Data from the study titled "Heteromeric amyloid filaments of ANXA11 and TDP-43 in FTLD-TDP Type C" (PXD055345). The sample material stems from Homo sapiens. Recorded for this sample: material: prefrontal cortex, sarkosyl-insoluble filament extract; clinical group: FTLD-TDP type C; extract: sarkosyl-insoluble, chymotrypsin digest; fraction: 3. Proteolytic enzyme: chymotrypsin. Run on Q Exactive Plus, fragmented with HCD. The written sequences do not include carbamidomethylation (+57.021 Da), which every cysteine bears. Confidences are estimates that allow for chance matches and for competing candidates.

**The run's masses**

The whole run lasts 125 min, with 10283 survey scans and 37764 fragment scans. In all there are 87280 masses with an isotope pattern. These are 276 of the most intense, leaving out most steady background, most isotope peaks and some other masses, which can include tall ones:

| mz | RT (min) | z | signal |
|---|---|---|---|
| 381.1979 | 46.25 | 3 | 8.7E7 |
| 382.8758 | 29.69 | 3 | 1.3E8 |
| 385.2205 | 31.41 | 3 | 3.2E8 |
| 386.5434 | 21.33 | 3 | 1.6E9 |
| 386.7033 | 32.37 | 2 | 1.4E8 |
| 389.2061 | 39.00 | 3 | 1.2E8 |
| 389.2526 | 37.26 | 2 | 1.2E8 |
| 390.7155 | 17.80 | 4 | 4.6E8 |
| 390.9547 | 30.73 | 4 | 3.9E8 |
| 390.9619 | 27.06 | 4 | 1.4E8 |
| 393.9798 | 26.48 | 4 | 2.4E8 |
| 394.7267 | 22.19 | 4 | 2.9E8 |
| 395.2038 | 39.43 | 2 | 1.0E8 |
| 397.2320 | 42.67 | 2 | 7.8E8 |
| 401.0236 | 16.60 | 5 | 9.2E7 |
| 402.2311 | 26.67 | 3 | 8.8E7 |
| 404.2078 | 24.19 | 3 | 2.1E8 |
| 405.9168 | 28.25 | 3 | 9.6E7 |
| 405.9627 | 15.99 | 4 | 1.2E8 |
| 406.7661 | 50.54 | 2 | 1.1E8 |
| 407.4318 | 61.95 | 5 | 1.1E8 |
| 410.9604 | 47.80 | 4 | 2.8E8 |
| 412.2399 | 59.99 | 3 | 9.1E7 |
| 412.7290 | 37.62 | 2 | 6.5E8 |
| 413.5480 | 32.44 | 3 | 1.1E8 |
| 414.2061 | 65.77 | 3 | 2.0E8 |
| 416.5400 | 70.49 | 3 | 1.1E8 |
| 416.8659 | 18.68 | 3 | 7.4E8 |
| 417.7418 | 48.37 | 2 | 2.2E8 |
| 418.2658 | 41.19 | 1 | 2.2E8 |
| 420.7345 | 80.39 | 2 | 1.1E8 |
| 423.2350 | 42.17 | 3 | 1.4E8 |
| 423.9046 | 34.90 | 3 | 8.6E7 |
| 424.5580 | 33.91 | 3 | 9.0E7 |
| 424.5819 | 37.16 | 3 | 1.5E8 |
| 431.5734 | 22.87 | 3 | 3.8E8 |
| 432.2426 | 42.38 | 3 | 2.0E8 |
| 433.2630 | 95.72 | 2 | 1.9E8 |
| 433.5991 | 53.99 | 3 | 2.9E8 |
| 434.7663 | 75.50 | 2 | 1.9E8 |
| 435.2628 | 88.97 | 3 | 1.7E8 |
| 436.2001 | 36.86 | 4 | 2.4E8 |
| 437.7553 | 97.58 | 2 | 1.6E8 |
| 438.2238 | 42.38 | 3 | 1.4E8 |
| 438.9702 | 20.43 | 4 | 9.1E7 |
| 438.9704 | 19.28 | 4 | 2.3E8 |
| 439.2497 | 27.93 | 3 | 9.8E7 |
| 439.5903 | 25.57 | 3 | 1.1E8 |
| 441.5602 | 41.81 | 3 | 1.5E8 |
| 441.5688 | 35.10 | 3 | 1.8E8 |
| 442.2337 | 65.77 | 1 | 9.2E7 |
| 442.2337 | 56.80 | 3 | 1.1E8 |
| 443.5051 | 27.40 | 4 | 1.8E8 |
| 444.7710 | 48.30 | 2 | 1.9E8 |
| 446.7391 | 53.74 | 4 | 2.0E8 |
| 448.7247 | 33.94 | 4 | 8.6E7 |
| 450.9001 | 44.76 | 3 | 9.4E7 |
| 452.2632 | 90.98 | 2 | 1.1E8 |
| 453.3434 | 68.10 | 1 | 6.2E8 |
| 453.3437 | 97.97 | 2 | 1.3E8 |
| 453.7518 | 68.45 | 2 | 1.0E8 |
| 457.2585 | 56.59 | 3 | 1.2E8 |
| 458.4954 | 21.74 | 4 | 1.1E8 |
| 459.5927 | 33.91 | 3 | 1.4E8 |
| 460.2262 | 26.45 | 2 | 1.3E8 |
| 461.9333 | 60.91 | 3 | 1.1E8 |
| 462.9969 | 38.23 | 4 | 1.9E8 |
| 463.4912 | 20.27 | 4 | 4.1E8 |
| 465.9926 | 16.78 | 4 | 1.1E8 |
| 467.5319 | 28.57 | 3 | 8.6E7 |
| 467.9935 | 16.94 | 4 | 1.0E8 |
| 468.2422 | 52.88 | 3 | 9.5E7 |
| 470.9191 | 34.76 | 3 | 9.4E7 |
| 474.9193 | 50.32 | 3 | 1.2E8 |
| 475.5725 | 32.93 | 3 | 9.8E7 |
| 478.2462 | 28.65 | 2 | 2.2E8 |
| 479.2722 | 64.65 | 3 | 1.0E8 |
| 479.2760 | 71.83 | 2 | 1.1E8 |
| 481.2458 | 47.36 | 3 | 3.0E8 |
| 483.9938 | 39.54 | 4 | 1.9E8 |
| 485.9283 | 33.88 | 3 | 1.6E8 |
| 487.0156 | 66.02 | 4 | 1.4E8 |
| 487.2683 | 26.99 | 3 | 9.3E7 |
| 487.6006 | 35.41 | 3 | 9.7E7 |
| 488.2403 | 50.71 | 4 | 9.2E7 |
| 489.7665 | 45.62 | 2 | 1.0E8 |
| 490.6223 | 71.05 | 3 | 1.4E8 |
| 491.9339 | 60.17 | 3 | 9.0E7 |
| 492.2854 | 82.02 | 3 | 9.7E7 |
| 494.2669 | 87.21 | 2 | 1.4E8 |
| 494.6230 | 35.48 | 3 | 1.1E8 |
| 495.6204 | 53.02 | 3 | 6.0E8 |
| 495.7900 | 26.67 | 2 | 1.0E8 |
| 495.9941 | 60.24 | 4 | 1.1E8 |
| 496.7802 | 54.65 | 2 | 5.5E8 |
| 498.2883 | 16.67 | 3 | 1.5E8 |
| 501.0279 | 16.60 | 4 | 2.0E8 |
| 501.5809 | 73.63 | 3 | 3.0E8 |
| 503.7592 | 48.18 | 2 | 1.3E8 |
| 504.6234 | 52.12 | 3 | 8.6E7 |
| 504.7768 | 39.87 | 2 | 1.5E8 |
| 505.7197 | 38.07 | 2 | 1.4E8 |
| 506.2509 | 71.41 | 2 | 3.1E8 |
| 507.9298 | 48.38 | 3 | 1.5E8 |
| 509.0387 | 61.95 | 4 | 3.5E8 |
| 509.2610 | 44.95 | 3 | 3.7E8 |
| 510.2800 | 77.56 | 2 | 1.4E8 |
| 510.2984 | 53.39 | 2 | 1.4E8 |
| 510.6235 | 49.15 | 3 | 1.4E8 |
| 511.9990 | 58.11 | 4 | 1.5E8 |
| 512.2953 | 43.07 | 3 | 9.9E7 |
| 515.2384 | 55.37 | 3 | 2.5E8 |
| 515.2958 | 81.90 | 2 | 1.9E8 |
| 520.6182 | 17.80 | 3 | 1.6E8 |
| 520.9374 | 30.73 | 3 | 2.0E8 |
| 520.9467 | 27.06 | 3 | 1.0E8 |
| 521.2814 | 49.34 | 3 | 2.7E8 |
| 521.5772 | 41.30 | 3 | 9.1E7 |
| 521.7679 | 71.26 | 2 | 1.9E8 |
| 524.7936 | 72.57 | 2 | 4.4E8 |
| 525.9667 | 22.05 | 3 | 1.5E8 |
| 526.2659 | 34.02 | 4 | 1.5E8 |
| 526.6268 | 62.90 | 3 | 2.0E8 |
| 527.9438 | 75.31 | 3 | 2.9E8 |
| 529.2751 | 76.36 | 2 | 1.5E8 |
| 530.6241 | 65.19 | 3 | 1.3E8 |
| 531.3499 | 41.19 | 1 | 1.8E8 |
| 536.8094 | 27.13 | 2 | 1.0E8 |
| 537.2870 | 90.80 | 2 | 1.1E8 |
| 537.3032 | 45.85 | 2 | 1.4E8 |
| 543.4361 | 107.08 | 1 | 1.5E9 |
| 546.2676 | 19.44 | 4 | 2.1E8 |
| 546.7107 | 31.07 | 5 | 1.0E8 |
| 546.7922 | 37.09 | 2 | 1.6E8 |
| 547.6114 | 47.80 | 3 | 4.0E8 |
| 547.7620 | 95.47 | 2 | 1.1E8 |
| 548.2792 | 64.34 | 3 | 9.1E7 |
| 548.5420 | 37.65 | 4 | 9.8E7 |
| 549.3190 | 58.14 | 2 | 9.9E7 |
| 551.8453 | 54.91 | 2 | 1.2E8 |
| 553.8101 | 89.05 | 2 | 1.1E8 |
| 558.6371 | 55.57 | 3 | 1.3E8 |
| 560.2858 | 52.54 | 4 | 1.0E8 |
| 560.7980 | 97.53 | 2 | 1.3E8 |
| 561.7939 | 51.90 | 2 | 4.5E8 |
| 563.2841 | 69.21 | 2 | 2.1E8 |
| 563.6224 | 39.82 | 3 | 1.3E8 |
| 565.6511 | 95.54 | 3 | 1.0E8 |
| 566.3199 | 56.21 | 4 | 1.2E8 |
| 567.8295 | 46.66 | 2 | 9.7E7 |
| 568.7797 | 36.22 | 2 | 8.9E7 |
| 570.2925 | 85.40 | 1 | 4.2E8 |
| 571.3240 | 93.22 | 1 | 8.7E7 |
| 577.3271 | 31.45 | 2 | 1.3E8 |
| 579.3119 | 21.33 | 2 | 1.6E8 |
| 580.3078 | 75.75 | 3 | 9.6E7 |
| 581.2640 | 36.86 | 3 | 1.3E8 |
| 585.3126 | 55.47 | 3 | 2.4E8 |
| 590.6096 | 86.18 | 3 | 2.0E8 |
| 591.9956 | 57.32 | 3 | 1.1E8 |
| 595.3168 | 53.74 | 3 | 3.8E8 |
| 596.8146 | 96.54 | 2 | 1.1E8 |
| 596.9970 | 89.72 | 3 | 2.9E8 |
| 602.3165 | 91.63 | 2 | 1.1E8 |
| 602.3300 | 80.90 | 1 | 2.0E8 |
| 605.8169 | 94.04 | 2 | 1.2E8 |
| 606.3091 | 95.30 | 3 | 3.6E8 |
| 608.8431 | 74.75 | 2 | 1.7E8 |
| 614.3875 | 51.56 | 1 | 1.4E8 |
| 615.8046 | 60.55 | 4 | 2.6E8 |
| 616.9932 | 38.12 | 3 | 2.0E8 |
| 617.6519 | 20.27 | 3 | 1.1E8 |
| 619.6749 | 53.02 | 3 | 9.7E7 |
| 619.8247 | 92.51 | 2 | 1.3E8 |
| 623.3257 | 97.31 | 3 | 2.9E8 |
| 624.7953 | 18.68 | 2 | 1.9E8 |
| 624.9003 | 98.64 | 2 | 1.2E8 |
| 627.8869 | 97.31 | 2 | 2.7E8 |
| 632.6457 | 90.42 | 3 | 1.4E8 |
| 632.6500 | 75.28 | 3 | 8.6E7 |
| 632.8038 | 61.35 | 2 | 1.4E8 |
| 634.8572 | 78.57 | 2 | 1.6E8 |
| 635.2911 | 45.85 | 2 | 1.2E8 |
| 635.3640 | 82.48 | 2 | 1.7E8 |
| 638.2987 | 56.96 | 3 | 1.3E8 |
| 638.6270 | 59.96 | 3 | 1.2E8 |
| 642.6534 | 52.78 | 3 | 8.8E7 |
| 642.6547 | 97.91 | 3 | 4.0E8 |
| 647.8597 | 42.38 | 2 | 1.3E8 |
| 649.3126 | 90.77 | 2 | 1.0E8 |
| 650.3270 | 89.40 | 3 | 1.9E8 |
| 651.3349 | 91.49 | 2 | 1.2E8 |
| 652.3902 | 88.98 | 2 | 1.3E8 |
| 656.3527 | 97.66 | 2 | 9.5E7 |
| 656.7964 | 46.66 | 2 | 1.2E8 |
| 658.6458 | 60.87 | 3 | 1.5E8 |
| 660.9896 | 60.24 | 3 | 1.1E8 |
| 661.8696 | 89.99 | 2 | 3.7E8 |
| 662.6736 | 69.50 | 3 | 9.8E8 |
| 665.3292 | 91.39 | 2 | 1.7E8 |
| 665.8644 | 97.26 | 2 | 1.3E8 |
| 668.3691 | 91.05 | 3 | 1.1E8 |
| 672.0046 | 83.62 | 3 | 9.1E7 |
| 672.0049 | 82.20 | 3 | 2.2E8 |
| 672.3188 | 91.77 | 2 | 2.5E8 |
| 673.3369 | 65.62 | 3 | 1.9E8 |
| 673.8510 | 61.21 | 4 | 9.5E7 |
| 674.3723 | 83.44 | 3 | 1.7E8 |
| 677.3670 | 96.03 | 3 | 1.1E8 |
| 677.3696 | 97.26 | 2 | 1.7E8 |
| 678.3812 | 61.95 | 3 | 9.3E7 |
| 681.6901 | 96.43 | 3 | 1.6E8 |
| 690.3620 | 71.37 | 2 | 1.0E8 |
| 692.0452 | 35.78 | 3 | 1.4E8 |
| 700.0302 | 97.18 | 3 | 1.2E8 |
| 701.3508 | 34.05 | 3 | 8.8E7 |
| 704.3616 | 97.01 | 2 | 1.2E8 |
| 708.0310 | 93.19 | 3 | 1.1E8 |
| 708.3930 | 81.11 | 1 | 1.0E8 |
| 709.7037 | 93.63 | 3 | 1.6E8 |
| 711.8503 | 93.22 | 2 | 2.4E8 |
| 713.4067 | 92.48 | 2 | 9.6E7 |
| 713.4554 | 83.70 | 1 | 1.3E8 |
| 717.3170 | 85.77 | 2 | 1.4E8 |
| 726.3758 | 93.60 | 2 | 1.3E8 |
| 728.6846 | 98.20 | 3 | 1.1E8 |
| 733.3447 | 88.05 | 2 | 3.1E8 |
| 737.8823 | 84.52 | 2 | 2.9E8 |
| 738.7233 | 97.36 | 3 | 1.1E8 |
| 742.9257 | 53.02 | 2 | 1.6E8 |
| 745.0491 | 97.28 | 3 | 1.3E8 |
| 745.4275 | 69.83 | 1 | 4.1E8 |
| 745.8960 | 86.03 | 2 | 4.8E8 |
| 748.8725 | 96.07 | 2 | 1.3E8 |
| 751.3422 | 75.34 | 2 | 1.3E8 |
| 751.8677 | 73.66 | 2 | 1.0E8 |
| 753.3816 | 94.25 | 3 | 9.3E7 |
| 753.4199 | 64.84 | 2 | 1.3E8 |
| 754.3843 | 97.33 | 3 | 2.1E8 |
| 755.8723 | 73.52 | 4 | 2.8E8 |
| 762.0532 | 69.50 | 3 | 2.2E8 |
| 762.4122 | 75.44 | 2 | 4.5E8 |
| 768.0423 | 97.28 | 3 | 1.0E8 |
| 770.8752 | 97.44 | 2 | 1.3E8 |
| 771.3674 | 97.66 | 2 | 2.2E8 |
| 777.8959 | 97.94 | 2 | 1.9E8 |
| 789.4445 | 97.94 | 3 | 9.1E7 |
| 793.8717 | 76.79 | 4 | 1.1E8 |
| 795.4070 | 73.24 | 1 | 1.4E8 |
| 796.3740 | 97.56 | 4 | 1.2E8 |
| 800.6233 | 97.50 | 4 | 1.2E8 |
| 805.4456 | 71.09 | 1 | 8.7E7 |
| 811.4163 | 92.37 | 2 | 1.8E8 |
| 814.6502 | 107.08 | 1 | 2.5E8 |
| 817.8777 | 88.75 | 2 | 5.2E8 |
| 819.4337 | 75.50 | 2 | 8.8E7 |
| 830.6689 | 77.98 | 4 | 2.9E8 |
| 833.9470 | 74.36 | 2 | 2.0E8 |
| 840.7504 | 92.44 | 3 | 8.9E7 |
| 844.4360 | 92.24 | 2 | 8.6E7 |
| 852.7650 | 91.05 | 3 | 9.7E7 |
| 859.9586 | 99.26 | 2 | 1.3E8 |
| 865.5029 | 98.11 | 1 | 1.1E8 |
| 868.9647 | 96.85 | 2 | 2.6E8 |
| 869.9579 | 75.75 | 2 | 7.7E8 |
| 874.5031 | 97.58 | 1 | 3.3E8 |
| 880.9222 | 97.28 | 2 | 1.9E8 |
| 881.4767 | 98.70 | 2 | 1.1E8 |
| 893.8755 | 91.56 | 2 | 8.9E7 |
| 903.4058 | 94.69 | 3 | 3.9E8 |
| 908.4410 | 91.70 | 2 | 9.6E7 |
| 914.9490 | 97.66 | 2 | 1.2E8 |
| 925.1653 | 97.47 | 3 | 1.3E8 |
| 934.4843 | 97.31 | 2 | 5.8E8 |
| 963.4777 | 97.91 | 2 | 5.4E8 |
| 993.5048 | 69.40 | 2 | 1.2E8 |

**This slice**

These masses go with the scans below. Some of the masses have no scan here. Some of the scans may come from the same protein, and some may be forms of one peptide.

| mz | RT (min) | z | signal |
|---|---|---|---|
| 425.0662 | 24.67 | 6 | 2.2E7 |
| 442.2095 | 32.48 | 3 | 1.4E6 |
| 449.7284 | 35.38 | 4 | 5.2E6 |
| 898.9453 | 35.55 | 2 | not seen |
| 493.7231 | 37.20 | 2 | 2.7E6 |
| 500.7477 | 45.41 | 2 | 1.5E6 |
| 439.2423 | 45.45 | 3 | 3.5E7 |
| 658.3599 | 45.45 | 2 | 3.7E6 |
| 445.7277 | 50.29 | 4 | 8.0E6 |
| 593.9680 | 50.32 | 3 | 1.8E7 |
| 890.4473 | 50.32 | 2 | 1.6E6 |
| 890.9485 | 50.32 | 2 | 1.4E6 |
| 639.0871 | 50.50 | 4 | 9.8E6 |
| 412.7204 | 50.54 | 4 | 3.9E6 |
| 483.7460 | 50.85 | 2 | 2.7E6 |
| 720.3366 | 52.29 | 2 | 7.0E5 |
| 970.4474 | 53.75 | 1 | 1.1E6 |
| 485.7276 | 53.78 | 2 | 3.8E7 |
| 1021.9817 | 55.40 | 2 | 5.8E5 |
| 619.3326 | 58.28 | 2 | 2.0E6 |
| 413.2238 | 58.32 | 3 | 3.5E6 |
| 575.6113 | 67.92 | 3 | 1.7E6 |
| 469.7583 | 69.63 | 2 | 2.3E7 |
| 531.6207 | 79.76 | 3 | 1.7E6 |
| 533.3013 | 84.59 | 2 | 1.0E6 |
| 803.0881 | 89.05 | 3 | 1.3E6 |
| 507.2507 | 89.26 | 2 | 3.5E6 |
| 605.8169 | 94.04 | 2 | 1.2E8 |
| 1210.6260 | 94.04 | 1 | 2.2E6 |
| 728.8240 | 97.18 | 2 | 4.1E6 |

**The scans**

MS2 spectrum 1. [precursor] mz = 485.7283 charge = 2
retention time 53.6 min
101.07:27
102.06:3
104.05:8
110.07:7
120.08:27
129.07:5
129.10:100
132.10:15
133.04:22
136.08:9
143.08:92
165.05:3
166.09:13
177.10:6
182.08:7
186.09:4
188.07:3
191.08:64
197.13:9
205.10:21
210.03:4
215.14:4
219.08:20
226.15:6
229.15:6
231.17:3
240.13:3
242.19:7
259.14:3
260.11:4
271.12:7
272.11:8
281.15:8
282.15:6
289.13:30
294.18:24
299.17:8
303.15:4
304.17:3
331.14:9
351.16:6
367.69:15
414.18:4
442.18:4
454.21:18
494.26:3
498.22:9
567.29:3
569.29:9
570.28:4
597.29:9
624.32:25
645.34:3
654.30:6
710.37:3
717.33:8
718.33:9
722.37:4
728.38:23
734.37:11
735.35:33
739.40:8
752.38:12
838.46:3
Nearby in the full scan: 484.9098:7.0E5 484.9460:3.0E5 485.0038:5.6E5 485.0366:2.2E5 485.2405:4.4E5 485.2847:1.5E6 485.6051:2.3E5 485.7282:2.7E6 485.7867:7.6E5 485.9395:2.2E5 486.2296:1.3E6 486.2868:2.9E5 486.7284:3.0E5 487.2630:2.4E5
Call: SMQGLCKF
Posterior probability: 0.99
Protein: Solute carrier family 25 member 3 (SLC25A3, Q00325)
Ion assignments:
191.08 a2
735.35 y6-NH3
120.08 imm(F)
101.07 imm(Q)
624.32 y5
294.18 y2
133.04 imm(C(cam))
219.08 b2
454.21 y3
166.09 y1
752.38 y6
331.14 internal GLC
299.17 internal QGL
104.05 imm(M)
567.29 y4

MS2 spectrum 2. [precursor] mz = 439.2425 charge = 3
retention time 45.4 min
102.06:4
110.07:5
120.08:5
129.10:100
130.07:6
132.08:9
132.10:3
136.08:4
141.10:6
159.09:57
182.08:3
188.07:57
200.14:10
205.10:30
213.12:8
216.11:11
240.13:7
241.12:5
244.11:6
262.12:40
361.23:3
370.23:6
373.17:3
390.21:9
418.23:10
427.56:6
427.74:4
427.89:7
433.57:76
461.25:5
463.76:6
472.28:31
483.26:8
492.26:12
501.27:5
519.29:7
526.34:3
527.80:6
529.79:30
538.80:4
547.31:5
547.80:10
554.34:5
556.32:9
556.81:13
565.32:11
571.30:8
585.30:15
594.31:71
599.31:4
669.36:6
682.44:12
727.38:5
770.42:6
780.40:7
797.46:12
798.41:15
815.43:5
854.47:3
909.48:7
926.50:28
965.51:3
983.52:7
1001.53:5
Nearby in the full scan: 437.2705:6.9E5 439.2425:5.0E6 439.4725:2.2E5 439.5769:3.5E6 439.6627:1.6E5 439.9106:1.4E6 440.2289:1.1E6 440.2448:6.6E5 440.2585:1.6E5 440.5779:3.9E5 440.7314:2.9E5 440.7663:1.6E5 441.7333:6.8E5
Call: KEDGVRGLAKGW
Posterior probability: 0.99
Protein: Solute carrier family 25 member 3 (SLC25A3, Q00325)
Ion assignments:
433.57 precursor-NH3^3+
594.31 y11^2+
159.09 imm(W)
262.12 y2
472.28 y9^2+
205.10 y1
529.79 y10^2+
926.50 b9
585.30 y11-H2O^2+
547.80 b11-NH3^2+
200.14 internal AK
390.21 y3
556.32 b11^2+
240.13 b2-H2O
909.48 b9-NH3
519.29 b10-NH3^2+
244.11 y2-H2O
527.80 b10^2+
463.76 b9^2+
241.12 b2-NH3
547.31 b11-H2O^2+
461.25 y4
102.06 imm(E)
373.17 b3

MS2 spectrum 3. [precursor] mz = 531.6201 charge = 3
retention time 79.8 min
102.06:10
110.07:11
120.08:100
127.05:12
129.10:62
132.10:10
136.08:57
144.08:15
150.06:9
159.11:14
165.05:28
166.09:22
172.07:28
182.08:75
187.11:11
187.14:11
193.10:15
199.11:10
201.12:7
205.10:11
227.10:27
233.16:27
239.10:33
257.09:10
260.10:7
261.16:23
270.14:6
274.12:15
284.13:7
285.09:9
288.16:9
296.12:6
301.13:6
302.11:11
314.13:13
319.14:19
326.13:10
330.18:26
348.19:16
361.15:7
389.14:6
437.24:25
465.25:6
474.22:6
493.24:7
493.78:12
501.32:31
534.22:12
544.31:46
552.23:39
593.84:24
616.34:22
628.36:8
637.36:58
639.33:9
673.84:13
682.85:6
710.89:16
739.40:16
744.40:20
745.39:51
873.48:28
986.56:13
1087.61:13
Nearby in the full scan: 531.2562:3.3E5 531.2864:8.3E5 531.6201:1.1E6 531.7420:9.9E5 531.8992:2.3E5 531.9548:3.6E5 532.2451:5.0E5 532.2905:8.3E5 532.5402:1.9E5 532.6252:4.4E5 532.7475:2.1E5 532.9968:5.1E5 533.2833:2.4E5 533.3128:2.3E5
Call: NGFSVTLKEDGVRGL via the M+1 peak
Posterior probability: 0.99
Protein: Solute carrier family 25 member 3 (SLC25A3, Q00325)
Ion assignments:
120.08 imm(F)
637.36 y12^2+
745.39 y7
544.31 y10^2+
501.32 y5
873.48 y8
172.07 b2
437.24 y8^2+
593.84 y11^2+
616.34 y6
319.14 b3
710.89 y13^2+
739.40 y14^2+
144.08 a2
159.11 internal SV-CO
1087.61 y10
986.56 y9
493.78 y9^2+
302.11 b3-NH3
205.10 internal GF
187.11 internal SV
102.06 imm(E)
132.10 y1
288.16 internal SVT
628.36 y12-H2O^2+
201.12 internal VT
389.14 b4-NH3
270.14 internal SVT-H2O
301.13 b3-H2O

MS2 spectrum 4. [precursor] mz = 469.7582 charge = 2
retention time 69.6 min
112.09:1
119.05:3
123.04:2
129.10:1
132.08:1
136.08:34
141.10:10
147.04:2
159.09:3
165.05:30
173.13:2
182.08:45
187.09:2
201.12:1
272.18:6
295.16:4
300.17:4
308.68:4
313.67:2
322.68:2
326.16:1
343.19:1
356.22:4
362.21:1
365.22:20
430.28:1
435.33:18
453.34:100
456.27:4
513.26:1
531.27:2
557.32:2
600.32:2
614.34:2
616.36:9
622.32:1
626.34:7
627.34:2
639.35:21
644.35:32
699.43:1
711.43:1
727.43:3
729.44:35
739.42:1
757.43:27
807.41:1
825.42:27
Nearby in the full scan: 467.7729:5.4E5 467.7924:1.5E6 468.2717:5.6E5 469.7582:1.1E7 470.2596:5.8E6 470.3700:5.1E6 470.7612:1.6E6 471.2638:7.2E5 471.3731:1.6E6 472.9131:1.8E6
Call: LWRTSLY
Posterior probability: 0.95
Protein: Solute carrier family 25 member 3 (SLC25A3, Q00325)
Ion assignments:
182.08 y1
729.44 a6
136.08 imm(Y)
644.35 b5
757.43 b6
825.42 y6
639.35 y5
616.36 a5
626.34 b5-H2O
272.18 a2
300.17 b2
456.27 b3
295.16 y2
159.09 imm(W)
531.27 internal WRTS
173.13 internal SL-CO
557.32 b4
313.67 b5-H2O^2+
322.68 b5^2+
622.32 y5-NH3
739.42 b6-H2O
807.41 y6-H2O
112.09 imm(R-NH3)
201.12 internal SL
343.19 internal WR

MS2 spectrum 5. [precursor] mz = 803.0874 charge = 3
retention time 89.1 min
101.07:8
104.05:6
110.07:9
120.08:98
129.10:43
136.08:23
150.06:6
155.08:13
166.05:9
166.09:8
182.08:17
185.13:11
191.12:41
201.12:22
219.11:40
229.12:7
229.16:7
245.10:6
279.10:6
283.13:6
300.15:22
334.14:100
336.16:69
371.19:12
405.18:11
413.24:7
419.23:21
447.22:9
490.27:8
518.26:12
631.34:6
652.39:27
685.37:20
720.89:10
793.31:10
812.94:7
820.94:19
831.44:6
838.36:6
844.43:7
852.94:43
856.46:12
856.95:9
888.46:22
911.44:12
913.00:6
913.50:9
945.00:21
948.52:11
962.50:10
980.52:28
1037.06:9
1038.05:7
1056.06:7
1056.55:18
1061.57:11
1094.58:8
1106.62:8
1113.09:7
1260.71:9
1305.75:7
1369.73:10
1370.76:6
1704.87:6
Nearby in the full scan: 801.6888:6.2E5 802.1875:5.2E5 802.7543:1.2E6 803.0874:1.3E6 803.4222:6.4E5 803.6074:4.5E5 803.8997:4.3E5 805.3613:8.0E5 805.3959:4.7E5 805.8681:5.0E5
Call: FADIALAPM(+15.99)EAAKVRIQTQPGY via the M+1 peak
Posterior probability: 0.98
Protein: Solute carrier family 25 member 3 (SLC25A3, Q00325)
Ion assignments:
334.14 b3
120.08 imm(F)
336.16 y3
852.94 y15^2+
191.12 a2
219.11 b2
980.52 y18^2+
136.08 imm(Y)
201.12 internal DI-CO
888.46 y16^2+
300.15 internal ADI
945.00 y17^2+
419.23 a4
820.94 y15-CH4SO^2+
182.08 y1
155.08 internal PG
518.26 b5
856.46 y16-CH4SO^2+
371.19 internal ADIA
1061.57 y9
185.13 internal IA
948.52 y18-CH4SO^2+
962.50 y8
913.50 b17-NH3^2+ isotope
1037.06 y19^2+
1260.71 y11
447.22 b4
1094.58 y20^2+
490.27 a5
101.07 imm(Q)
229.12 internal DI
413.24 internal DIAL
844.43 y15-NH3^2+
1113.09 b21^2+
913.00 b17-NH3^2+
104.05 imm(M)
245.10 internal PM(+15.99)
1704.87 y15
631.34 b6

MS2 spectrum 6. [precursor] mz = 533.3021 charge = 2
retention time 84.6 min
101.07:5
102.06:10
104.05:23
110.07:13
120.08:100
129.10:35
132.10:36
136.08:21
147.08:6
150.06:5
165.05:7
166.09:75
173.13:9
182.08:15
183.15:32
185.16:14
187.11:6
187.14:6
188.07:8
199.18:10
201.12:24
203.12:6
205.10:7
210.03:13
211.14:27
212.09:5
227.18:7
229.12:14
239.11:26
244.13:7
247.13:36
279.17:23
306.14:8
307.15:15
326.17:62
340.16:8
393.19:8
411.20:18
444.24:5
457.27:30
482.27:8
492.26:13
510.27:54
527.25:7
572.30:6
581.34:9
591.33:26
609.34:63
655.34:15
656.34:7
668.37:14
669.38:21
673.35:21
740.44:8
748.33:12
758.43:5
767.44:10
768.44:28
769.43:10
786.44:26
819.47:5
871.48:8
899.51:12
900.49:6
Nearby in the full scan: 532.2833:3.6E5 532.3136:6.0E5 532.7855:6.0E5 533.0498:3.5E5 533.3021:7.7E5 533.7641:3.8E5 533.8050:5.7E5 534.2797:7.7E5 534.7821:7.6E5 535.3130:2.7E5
Call: THTAVVPLDL
Posterior probability: 0.99
Protein: a variant or close relative of Solute carrier family 25 member 3 (SLC25A3, Q00325)
Ion assignments:
609.34 b6
326.17 internal PLD
510.27 b5
247.13 y2
132.10 y1
457.27 y4
591.33 b6-H2O
239.11 b2
411.20 b4
229.12 y2-H2O
492.26 b5-H2O
110.07 imm(H)
581.34 a6
393.19 b4-H2O
340.16 b3
482.27 a5
819.47 b8

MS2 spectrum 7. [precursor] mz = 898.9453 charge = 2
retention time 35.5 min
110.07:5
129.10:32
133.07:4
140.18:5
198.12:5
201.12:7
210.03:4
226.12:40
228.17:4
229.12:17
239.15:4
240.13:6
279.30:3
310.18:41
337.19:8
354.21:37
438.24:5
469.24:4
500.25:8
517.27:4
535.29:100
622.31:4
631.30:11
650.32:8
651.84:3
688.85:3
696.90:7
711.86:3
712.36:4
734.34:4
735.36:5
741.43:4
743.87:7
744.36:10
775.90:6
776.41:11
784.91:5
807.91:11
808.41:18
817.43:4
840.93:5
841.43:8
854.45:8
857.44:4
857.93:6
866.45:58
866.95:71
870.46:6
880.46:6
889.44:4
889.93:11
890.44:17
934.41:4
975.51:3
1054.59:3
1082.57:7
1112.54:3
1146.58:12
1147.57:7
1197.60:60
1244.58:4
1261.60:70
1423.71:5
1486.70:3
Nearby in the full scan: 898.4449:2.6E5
Call: DLVKCRM(+15.99)QVDPQKY via the M+1 peak
Posterior probability: 0.98
Protein: Solute carrier family 25 member 3 (SLC25A3, Q00325)
Ion assignments:
535.29 y4
866.95 precursor-CH4SO^2+ isotope
1261.60 b10
1197.60 b10-CH4SO
866.45 precursor-CH4SO^2+
310.18 y2
354.21 internal PQK
808.41 b13^2+ isotope
890.44 precursor-NH3^2+ isotope
229.12 b2
1146.58 b9
807.91 b13^2+
631.30 b10^2+
889.93 precursor-NH3^2+
744.36 b12^2+ isotope
841.43 y13^2+ isotope
650.32 y5
743.87 b12^2+
201.12 a2
840.93 y13^2+
438.24 y3
889.44 precursor-H2O^2+
469.24 internal DPQK
1244.58 b10-NH3
517.27 y4-H2O
622.31 b10-H2O^2+
1486.70 b12

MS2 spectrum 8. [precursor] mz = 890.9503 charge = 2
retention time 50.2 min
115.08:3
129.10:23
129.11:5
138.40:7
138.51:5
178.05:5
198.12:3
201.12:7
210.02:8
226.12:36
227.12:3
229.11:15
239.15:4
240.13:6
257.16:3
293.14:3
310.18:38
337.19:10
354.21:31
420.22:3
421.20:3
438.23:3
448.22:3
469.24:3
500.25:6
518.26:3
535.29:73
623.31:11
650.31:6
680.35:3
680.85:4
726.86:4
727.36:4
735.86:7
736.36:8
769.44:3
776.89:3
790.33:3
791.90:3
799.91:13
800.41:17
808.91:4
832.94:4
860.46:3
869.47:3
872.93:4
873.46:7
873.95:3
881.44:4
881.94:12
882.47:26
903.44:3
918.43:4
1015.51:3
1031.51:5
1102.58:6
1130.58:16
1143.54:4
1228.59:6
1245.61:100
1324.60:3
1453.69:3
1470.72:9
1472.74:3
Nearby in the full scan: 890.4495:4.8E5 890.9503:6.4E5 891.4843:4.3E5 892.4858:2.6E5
Call: DLVKCRMQVDPQKY via the M+1 peak
Posterior probability: 0.99
Protein: Solute carrier family 25 member 3 (SLC25A3, Q00325)
Ion assignments:
1245.61 b10
535.29 y4
310.18 y2
226.12 internal PQ
354.21 internal PQK
800.41 b13^2+ isotope
1130.58 b9
799.91 b13^2+
881.94 precursor-NH3^2+
623.31 b10^2+
1470.72 b12
736.36 b12^2+ isotope
735.86 b12^2+
650.31 y5
1228.59 b10-NH3
1102.58 a9
1031.51 b8
727.36 y11^2+ isotope
881.44 precursor-H2O^2+
832.94 y13^2+
726.86 y11^2+
518.26 y4-NH3
198.12 internal PQ-CO
1453.69 b12-NH3
257.16 internal QK
438.23 y3
1324.60 y10
469.24 internal DPQK
421.20 y3-NH3

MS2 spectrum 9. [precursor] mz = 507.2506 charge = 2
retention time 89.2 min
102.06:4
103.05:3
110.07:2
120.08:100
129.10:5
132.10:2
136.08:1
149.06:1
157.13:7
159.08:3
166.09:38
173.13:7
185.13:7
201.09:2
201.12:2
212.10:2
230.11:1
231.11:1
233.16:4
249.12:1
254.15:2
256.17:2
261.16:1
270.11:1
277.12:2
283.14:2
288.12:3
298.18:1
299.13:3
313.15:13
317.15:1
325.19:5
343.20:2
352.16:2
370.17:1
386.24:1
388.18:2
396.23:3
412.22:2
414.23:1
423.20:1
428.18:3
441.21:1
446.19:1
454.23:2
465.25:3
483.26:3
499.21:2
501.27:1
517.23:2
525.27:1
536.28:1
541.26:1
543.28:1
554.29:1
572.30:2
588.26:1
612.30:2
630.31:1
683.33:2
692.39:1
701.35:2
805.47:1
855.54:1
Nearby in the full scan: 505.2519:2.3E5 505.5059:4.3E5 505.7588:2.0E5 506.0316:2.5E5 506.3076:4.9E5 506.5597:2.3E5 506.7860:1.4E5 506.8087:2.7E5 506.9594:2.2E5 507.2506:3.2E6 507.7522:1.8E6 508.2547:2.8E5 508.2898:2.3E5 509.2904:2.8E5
Call: LAASASAEFF
Posterior probability: 0.99
Protein: Solute carrier family 25 member 3 (SLC25A3, Q00325)
Ion assignments:
120.08 imm(F)
166.09 y1
313.15 y2
185.13 b2
157.13 a2
325.19 b4-H2O
102.06 imm(E)
483.26 b6-H2O
288.12 internal SAE
159.08 internal AS
396.23 b5-H2O
212.10 internal AAS-H2O
701.35 b8
343.20 b4
572.30 b7
201.09 internal AE
683.33 b8-H2O
256.17 b3
277.12 internal EF
554.29 b7-H2O
414.23 b5
317.15 internal ASAS
249.12 internal EF-CO
386.24 a5
270.11 internal SAE-H2O
230.11 internal AAS
501.27 b6

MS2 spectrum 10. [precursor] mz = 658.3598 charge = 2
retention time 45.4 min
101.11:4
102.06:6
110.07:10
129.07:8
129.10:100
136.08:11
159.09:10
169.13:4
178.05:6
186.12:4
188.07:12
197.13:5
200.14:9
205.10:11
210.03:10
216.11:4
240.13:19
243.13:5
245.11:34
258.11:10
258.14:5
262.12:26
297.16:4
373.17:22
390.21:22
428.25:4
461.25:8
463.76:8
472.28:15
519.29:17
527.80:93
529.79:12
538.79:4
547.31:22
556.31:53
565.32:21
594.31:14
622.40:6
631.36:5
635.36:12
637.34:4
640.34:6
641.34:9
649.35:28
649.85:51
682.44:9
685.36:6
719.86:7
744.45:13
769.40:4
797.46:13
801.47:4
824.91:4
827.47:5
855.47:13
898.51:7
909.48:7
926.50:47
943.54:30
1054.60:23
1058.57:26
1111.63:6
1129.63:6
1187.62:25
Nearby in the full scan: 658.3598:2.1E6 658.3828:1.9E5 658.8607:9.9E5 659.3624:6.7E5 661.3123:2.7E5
The same neutral mass as scan 2, at another charge and at about the same time. Recurring here: that scan's b11^2+, y1, y2, y3, y4, y9^2+, y10^2+ and y11^2+.
Call: KEDGVRGLAKGW
Posterior probability: 0.99
Protein: Solute carrier family 25 member 3 (SLC25A3, Q00325)
Ion assignments:
527.80 b10^2+
556.31 b11^2+
649.85 precursor-NH3^2+
926.50 b9
943.54 y9
649.35 precursor-H2O^2+
1058.57 y10
262.12 y2
1187.62 y11
1054.60 b10
547.31 b11-H2O^2+
390.21 y3
373.17 b3
240.13 b2-H2O
519.29 b10-NH3^2+
472.28 y9^2+
594.31 y11^2+
855.47 b8
529.79 y10^2+
205.10 y1
159.09 imm(W)
200.14 internal AK
463.76 b9^2+
461.25 y4
909.48 b9-NH3
898.51 a9
685.36 b6
102.06 imm(E)
1111.63 b11
631.36 y6
827.47 a8
258.14 b2
101.11 a1
186.12 internal KG

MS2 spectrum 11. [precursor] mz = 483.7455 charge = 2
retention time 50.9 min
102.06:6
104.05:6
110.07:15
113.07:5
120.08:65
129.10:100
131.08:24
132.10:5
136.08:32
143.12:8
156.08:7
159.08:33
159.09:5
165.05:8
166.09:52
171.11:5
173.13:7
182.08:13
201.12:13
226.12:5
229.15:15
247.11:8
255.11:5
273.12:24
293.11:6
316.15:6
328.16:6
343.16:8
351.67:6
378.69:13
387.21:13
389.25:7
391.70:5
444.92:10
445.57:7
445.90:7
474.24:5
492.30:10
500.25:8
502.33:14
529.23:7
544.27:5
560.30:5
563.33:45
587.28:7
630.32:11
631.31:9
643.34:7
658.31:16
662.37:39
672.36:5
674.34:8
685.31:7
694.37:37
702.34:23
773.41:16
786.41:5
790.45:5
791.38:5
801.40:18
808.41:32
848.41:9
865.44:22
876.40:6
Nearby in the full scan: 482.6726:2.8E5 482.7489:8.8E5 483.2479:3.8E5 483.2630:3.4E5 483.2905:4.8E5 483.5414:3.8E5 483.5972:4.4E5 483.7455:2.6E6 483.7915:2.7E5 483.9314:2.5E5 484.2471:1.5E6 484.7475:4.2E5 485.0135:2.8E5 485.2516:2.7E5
Call: TGNMARAVF
Posterior probability: 0.99
Protein: Transmembrane protein 70, mitochondrial (TMEM70, Q9BUB7)
Ion assignments:
120.08 imm(F)
166.09 y1
563.33 y5
694.37 y6
159.08 b2
808.41 y7
273.12 b3
131.08 a2
702.34 b7
865.44 y8
801.40 b8
773.41 a8
492.30 y4
848.41 y8-NH3
143.12 internal AV-CO
674.34 a7
343.16 b7-NH3^2+
685.31 b7-NH3
104.05 imm(M)
351.67 b7^2+
316.15 b6^2+
171.11 internal AV
791.38 y7-NH3
255.11 b3-H2O
Likely interfering peptide: DIRDSAKCIRTL/3 at m/z 483.26, with y1 132.10, y3 389.25, b4 500.25, y4 502.33, b5 587.28, b6 658.31, y5 662.37, b7 786.41

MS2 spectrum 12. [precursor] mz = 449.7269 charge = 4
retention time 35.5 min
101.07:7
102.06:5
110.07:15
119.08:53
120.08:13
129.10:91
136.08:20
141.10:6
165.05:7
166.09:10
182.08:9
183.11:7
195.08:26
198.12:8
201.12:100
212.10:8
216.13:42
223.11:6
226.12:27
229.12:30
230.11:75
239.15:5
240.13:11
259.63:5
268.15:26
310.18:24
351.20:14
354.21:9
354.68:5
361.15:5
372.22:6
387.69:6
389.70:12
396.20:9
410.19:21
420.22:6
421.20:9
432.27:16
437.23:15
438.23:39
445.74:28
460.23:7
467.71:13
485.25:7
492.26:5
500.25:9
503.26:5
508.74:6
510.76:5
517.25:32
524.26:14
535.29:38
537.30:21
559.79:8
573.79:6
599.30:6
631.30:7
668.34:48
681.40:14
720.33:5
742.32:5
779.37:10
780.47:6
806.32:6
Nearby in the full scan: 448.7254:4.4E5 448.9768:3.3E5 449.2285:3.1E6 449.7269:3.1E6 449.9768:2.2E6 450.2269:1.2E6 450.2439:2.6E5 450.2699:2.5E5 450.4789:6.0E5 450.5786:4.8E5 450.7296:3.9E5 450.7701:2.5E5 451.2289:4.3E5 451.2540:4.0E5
Call: DLVKCRM(+15.99)QVDPQKY
Posterior probability: 0.99
Protein: Solute carrier family 25 member 3 (SLC25A3, Q00325)
Ion assignments:
201.12 a2
438.23 y3
535.29 y4
229.12 b2
268.15 y4^2+
310.18 y2
136.08 imm(Y)
524.26 b8^2+
354.21 internal PQK
421.20 b10^3+
182.08 y1
631.30 b10^2+
101.07 imm(Q)
460.23 b7^2+
420.22 y3-H2O
573.79 b9^2+
259.63 y4-NH3^2+

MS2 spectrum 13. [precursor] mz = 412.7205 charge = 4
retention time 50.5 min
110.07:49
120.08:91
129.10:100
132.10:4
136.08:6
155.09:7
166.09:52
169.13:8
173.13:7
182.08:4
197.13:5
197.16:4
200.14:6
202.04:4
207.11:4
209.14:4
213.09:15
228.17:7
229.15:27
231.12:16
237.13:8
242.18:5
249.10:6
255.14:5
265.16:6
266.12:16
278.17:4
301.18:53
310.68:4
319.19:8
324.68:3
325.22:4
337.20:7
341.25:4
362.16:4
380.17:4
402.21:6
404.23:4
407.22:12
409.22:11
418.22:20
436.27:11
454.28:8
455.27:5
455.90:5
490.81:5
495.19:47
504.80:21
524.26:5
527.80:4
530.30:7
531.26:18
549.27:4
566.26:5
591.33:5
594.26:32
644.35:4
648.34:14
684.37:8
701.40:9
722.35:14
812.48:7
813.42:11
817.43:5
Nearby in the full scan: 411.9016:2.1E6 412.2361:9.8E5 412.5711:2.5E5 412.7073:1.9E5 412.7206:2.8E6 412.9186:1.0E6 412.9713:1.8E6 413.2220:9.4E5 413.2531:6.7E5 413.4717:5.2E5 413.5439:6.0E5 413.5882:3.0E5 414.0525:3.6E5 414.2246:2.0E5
Call: HQNDVKIPDAKHVF
Posterior probability: 0.99
Protein: Transmembrane protein 70, mitochondrial (TMEM70, Q9BUB7)
Ion assignments:
120.08 imm(F)
301.18 y5^2+
166.09 y1
110.07 imm(H)
495.19 b4
594.26 b5
418.22 b7^2+
266.12 b2
213.09 internal PD
722.35 b6
648.34 internal PDAKHV
407.22 y7^2+
409.22 b7-H2O^2+
813.42 y7
436.27 internal AKHV
237.13 internal HV
228.17 internal VK
337.20 internal AKH
530.30 y4
249.10 b2-NH3
200.14 internal AK
402.21 y3
265.16 y2
242.18 internal KI
524.26 b9^2+
817.43 b7-H2O
527.80 y9^2+
209.14 internal HV-CO
341.25 internal VKI
380.17 b3
362.16 b3-H2O

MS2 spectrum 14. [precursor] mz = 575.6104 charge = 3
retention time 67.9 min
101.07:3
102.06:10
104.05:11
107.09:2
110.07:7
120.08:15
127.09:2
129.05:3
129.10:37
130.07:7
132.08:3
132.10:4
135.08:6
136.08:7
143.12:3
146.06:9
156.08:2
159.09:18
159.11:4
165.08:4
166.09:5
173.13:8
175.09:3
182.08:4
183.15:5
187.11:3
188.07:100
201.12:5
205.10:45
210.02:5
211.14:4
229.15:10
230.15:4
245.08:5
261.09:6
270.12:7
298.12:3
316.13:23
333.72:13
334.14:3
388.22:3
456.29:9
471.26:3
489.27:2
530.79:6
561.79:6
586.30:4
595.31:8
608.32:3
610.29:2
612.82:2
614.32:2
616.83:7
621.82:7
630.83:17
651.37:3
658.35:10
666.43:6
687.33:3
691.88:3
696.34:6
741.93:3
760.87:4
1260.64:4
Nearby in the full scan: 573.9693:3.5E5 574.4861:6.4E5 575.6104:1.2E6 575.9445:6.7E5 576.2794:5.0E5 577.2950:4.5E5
Call: KTSATKGTGLDEAMEW
Posterior probability: 0.99
Protein: ADP-ribosylation factor-like protein 1 (ARL1, P40616)
Ion assignments:
205.10 y1
316.13 y2-H2O
159.09 b3^2+
630.83 b13^2+
104.05 imm(M)
102.06 imm(E)
595.31 b12^2+
621.82 b13-H2O^2+
530.79 b11^2+
696.34 b14^2+
1260.64 b13
230.15 b2
760.87 b15^2+
586.30 b12-H2O^2+
334.14 y2
388.22 b4
471.26 b5-H2O
687.33 b14-H2O^2+
489.27 b5

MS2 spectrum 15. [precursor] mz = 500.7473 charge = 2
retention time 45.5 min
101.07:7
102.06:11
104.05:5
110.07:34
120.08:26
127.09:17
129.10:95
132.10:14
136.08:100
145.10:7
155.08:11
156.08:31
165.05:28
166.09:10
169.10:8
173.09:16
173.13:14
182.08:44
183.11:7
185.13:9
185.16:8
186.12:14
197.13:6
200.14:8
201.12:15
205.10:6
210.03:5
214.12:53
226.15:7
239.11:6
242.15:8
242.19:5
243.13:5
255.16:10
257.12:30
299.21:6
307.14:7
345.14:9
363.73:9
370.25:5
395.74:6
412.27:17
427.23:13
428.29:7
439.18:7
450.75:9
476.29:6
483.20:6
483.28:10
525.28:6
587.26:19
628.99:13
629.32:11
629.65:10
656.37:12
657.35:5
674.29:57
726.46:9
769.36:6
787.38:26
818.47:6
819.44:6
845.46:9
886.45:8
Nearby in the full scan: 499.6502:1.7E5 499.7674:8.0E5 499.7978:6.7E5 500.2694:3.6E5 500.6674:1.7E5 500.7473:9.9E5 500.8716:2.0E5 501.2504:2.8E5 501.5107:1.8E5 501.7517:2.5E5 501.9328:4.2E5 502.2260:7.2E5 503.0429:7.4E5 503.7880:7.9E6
Call: GGVLSCGLTH
Posterior probability: 0.99
Protein: a variant or close relative of Solute carrier family 25 member 3 (SLC25A3, Q00325)
Ion assignments:
674.29 y6
214.12 b3
110.07 imm(H)
156.08 y1
257.12 y2
787.38 y7
587.26 y5
186.12 a3
427.23 y4
886.45 y8
769.36 y7-H2O
239.11 y2-H2O

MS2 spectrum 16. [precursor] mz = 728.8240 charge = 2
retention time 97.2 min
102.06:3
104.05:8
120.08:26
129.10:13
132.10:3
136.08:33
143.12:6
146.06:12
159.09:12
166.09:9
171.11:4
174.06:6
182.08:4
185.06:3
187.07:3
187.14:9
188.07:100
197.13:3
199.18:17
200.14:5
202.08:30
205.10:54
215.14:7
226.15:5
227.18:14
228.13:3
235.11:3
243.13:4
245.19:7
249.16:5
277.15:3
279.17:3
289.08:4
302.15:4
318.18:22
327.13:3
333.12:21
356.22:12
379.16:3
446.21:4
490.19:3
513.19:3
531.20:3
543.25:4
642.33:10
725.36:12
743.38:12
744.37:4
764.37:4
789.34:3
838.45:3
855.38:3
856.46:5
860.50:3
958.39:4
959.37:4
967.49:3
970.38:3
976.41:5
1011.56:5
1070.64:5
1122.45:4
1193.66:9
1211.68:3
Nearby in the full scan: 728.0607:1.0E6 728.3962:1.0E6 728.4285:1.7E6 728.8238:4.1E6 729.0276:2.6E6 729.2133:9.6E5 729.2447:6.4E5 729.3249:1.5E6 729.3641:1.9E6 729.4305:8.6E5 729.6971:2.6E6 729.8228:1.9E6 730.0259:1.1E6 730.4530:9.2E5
Call: SNMLGEENTYLW
Posterior probability: 0.99
Protein: Solute carrier family 25 member 3 (SLC25A3, Q00325)
Ion assignments:
205.10 y1
136.08 imm(Y)
202.08 b2
318.18 y2
333.12 b3
159.09 imm(W)
104.05 imm(M)
976.41 b9
446.21 b4
958.39 b9-H2O
959.37 b9-NH3
379.16 internal NTY
102.06 imm(E)
185.06 b2-NH3

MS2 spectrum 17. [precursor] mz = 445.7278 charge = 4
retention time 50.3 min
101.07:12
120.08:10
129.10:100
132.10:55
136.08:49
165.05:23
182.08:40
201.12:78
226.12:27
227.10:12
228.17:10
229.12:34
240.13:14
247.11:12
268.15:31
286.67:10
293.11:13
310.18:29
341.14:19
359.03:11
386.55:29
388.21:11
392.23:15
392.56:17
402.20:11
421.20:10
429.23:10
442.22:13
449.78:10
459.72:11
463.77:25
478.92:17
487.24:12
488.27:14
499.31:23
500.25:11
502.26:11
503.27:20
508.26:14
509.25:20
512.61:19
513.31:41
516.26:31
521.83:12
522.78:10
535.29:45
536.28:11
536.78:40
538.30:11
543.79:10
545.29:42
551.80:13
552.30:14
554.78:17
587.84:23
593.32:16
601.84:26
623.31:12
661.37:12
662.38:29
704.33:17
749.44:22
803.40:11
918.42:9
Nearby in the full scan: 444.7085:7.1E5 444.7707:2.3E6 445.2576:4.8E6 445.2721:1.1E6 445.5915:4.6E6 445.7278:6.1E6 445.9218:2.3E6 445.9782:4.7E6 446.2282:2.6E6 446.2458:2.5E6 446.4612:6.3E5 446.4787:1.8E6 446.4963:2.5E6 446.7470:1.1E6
Relative to scan 12, the neutral mass is about 16.00 Da lighter. The peaks in common include scan 12's b2, y1, y2, y4 and y4^2+. Moved by the same mass, divided by the ion's charge: that scan's b8^2+ to 516.26, b10^2+ to 623.31.
Call: DLVKCRMQVDPQKY
Posterior probability: 0.90
Protein: Solute carrier family 25 member 3 (SLC25A3, Q00325)
Ion assignments:
201.12 a2
136.08 imm(Y)
535.29 y4
182.08 y1
229.12 b2
516.26 b8^2+
268.15 y4^2+
310.18 y2
341.14 internal DPQ
623.31 b10^2+
101.07 imm(Q)
421.20 y3-NH3

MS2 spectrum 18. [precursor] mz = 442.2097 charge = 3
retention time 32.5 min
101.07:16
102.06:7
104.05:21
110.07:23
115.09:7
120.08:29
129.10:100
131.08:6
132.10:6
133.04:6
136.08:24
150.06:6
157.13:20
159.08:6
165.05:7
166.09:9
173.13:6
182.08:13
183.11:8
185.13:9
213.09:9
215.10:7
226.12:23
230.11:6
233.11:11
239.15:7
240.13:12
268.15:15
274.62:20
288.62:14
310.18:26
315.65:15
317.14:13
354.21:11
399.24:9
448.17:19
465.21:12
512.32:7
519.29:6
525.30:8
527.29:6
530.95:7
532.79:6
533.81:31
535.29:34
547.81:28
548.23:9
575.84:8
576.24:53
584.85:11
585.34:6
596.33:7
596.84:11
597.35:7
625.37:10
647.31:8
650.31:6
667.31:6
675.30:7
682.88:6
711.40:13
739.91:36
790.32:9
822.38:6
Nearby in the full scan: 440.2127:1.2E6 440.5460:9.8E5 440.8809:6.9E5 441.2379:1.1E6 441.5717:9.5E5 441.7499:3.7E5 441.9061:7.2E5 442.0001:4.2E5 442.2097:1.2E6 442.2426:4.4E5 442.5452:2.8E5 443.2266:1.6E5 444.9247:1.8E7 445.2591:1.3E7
Relative to scan 17, this peptide measures about 455.27 Da lighter. Recurring here: that scan's y1, y2, y4 and y4^2+. Shifted by that mass, divided by the ion's charge: scan 17's b8^2+ to 288.62 (b4^2+ here).
Call: CRMQVDPQKY
Posterior probability: 0.99
Protein: Solute carrier family 25 member 3 (SLC25A3, Q00325)
Ion assignments:
576.24 b4
535.29 y4
310.18 y2
136.08 imm(Y)
104.05 imm(M)
448.17 b3
101.07 imm(Q)
268.15 y4^2+
288.62 b4^2+
182.08 y1
317.14 b2
354.21 internal PQK
647.31 a5
675.30 b5
133.04 a1
650.31 y5

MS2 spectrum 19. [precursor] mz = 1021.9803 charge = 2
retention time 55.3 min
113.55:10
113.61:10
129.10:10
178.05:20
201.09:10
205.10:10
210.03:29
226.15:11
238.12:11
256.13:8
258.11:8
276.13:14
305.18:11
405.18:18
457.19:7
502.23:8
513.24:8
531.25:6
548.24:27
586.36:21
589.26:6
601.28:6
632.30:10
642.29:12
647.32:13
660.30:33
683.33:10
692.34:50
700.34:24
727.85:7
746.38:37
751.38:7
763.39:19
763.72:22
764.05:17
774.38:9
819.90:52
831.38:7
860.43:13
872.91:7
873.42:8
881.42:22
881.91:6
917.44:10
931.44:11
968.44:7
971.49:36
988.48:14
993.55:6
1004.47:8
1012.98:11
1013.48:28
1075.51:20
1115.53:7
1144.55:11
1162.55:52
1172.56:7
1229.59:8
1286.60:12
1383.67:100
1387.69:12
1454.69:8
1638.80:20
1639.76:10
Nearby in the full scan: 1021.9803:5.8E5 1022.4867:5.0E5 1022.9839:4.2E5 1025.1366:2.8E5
Call: RFEDVVNQSSPKNCTVY
Posterior probability: 0.99
Protein: Nucleolysin TIAR (TIAL1, Q01085)
Ion assignments:
1162.55 b10
746.38 b6
1013.48 precursor-NH3^2+
548.24 b4
700.34 internal PKNCTV
881.42 y7
1075.51 b9
988.48 b8
647.32 b5
860.43 b7
1387.69 b12
931.44 b16^2+
1144.55 b10-H2O
1012.98 precursor-H2O^2+
751.38 b13^2+
872.91 b15-H2O^2+
831.38 b14^2+
968.44 y8
601.28 internal PKNCT
881.91 b15^2+
Likely interfering peptide: FGAEPSAPGGGGSPGACPALGTK/2 at m/z 1021.98, with b2 205.10, b3 276.13, y3 305.18, b4 405.18, b5 502.23, y6 586.36, b6 589.26, b7 660.30, y10 971.49, y14 1229.59, y16 1383.67

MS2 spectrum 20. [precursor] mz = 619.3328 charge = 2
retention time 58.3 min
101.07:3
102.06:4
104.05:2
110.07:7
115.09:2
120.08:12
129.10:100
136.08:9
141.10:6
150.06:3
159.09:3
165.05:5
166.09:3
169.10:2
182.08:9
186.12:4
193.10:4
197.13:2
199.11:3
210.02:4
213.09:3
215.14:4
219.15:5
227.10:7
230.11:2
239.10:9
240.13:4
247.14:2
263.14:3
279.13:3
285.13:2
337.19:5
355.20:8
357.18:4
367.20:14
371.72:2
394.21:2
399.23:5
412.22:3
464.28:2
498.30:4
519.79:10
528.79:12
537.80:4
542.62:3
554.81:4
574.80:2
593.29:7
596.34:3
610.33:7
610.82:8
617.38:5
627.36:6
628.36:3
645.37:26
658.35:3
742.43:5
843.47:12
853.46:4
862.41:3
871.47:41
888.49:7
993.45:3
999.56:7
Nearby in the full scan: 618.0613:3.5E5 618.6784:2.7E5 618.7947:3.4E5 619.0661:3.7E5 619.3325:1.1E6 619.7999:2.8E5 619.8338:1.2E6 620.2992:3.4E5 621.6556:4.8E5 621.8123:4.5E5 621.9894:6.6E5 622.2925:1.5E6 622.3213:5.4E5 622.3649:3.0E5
Call: EIRVFPEKGY
Posterior probability: 0.99
Protein: Nucleolysin TIAR (TIAL1, Q01085)
Ion assignments:
871.47 b7
645.37 b5
367.20 y3
528.79 b9^2+
120.08 imm(F)
843.47 a7
519.79 b9-H2O^2+
182.08 y1
239.10 y2
136.08 imm(Y)
610.82 precursor-NH3^2+
355.20 internal PEK
999.56 b8
610.33 precursor-H2O^2+
227.10 internal PE
593.29 y5
627.36 b5-H2O
742.43 b6
617.38 a5
337.19 internal PEK-H2O
399.23 b3
219.15 internal VF-CO
498.30 b4
215.14 a2
853.46 b7-H2O
102.06 a1
554.81 y9^2+
186.12 internal KG
199.11 internal PE-CO
412.22 internal PEKG
247.14 internal VF
371.72 b6^2+

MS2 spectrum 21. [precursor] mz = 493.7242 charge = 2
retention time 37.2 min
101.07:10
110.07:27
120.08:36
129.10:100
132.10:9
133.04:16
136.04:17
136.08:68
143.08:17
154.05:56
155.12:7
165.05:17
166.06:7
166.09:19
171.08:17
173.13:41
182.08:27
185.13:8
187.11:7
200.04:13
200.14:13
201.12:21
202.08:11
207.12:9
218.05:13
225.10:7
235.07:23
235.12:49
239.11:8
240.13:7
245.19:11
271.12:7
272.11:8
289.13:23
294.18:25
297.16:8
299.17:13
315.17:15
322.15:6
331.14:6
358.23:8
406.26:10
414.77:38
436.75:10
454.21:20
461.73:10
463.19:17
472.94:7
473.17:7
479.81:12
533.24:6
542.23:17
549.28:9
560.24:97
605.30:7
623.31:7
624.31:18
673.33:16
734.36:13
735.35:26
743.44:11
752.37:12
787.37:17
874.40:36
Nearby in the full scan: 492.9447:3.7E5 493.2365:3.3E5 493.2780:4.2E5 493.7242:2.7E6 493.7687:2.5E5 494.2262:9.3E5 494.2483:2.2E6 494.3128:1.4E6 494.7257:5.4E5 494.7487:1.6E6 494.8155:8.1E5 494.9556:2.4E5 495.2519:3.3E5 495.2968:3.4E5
Relative to scan 1, the neutral mass is about 15.99 Da heavier. The peaks in common include scan 1's y1, y2, y3, y5 and y6. Shifted by that mass: scan 1's b2 to 235.07.
Call: SM(+15.99)QGLCKF
Posterior probability: 0.90
Protein: Solute carrier family 25 member 3 (SLC25A3, Q00325)
Ion assignments:
120.08 imm(F)
735.35 y6-NH3
294.18 y2
235.07 b2
454.21 y3
166.09 y1
624.31 y5
171.08 b2-CH4SO
133.04 imm(C(cam))
752.37 y6
101.07 imm(Q)
461.73 precursor-CH4SO^2+
533.24 b5

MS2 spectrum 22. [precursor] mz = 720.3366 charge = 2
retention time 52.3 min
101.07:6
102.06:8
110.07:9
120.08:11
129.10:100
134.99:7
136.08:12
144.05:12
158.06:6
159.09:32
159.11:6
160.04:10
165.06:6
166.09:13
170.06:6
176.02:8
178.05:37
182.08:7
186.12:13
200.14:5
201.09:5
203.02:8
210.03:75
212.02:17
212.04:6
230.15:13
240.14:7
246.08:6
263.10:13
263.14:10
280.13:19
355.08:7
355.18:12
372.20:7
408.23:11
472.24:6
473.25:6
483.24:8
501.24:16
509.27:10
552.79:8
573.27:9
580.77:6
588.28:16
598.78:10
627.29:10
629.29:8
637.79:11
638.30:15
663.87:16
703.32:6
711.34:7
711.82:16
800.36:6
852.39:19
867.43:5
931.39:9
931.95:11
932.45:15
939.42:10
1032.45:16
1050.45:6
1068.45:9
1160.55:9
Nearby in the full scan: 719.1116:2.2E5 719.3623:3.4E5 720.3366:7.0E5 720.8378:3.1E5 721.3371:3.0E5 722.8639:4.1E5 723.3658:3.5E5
Call: WGKESPDMTKNF
Posterior probability: 0.99
Protein: Nucleolysin TIAR (TIAL1, Q01085)
Ion assignments:
159.09 imm(W)
852.39 y7
280.13 y2
711.82 precursor-NH3^2+
1032.45 b9
501.24 b4
588.28 b5
638.30 b11^2+ isotope
263.10 y2-NH3
166.09 y1
355.18 b3-NH3
637.79 b11^2+
120.08 imm(F)
408.23 y3
939.42 y8
627.29 y11^2+
598.78 y10^2+
509.27 y4
573.27 internal PDMTK
1160.55 b10
931.39 b8
483.24 b4-H2O
102.06 imm(E)
372.20 b3
800.36 b7
473.25 a4
580.77 b10^2+
1050.45 y9-H2O

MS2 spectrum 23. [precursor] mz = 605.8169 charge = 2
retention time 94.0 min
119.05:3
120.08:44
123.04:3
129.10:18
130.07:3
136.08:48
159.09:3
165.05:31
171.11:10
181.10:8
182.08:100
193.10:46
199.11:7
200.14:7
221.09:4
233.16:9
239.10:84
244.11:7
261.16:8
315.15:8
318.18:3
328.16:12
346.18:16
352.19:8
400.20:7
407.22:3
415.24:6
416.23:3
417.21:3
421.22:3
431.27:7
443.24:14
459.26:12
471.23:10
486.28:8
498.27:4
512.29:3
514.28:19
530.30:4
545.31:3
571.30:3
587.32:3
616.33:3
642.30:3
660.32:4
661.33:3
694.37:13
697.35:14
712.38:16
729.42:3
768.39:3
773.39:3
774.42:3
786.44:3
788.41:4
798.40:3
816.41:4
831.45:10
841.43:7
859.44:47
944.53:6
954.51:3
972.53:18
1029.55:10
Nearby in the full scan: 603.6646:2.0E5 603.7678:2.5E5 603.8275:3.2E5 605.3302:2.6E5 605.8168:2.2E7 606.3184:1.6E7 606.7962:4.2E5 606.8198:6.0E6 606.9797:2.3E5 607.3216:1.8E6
Call: AKGWAPTFLGY
Posterior probability: 0.99
Protein: Solute carrier family 25 member 3 (SLC25A3, Q00325)
Ion assignments:
182.08 y1
239.10 y2
136.08 imm(Y)
859.44 b8
120.08 imm(F)
514.28 b5
972.53 b9
712.38 b7
346.18 internal PTF
697.35 y6
443.24 b4
694.37 b7-H2O
328.16 internal PTF-H2O
459.26 internal PTFL
171.11 internal LG
831.45 a8
1029.55 b10
233.16 internal FL-CO
181.10 internal PT-H2O
352.19 y3
261.16 internal FL
315.15 internal GWA
486.28 a5
200.14 b2
841.43 b8-H2O
199.11 internal PT
244.11 internal GW
415.24 a4
944.53 a9
221.09 y2-H2O
318.18 internal FLG
768.39 y7
159.09 imm(W)
421.22 b8-H2O^2+
417.21 internal APTF
954.51 b9-H2O

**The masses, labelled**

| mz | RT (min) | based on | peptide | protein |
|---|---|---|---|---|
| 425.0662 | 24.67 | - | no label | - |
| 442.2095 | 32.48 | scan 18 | CRMQVDPQKY | SLC25A3 |
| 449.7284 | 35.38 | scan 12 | DLVKCRM(+15.99)QVDPQKY | SLC25A3 |
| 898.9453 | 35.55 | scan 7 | DLVKCRM(+15.99)QVDPQKY via the M+1 peak | SLC25A3 |
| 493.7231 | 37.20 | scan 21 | SM(+15.99)QGLCKF | SLC25A3 |
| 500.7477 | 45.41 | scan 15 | GGVLSCGLTH | a variant or close relative of SLC25A3 |
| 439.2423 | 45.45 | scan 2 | KEDGVRGLAKGW | SLC25A3 |
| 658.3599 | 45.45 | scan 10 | KEDGVRGLAKGW | SLC25A3 |
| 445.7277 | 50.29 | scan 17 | DLVKCRMQVDPQKY | SLC25A3 |
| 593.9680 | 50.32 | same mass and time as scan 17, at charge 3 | DLVKCRMQVDPQKY | SLC25A3 |
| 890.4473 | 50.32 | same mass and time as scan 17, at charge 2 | DLVKCRMQVDPQKY | SLC25A3 |
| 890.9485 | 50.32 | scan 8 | DLVKCRMQVDPQKY via the M+1 peak | SLC25A3 |
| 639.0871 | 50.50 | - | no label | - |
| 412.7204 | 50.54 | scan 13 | HQNDVKIPDAKHVF | TMEM70 |
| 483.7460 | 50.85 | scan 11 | TGNMARAVF | TMEM70 |
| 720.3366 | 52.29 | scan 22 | WGKESPDMTKNF | TIAL1 |
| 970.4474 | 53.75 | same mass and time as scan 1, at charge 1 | SMQGLCKF | SLC25A3 |
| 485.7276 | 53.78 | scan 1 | SMQGLCKF | SLC25A3 |
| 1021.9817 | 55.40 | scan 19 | RFEDVVNQSSPKNCTVY | TIAL1 |
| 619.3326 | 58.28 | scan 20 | EIRVFPEKGY | TIAL1 |
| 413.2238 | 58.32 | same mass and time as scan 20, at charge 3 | EIRVFPEKGY | TIAL1 |
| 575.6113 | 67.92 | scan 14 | KTSATKGTGLDEAMEW | ARL1 |
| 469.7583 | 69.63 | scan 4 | LWRTSLY | SLC25A3 |
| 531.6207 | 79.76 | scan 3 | NGFSVTLKEDGVRGL via the M+1 peak | SLC25A3 |
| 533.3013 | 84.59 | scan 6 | THTAVVPLDL | a variant or close relative of SLC25A3 |
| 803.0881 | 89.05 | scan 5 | FADIALAPM(+15.99)EAAKVRIQTQPGY via the M+1 peak | SLC25A3 |
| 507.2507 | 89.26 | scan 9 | LAASASAEFF | SLC25A3 |
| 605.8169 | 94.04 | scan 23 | AKGWAPTFLGY | SLC25A3 |
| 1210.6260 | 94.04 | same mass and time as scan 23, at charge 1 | AKGWAPTFLGY | SLC25A3 |
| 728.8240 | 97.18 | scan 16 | SNMLGEENTYLW | SLC25A3 |

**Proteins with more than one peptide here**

- Scans 1, 2, 3, 4, 5, 6, 7, 8, 9, 10, 12, 15, 16, 17, 18, 21 and 23: 12 peptides of Solute carrier family 25 member 3 (SLC25A3, Q00325) or of its close relatives.
- Scans 11 and 13: 2 peptides of Transmembrane protein 70, mitochondrial (TMEM70, Q9BUB7). These scans cover residues 97-105 and 196-209 of its 260 residues.
- Scans 19, 20 and 22: 3 peptides of Nucleolysin TIAR (TIAL1, Q01085). These scans cover residues 192-208, 233-242 and 274-285 of its 375 residues.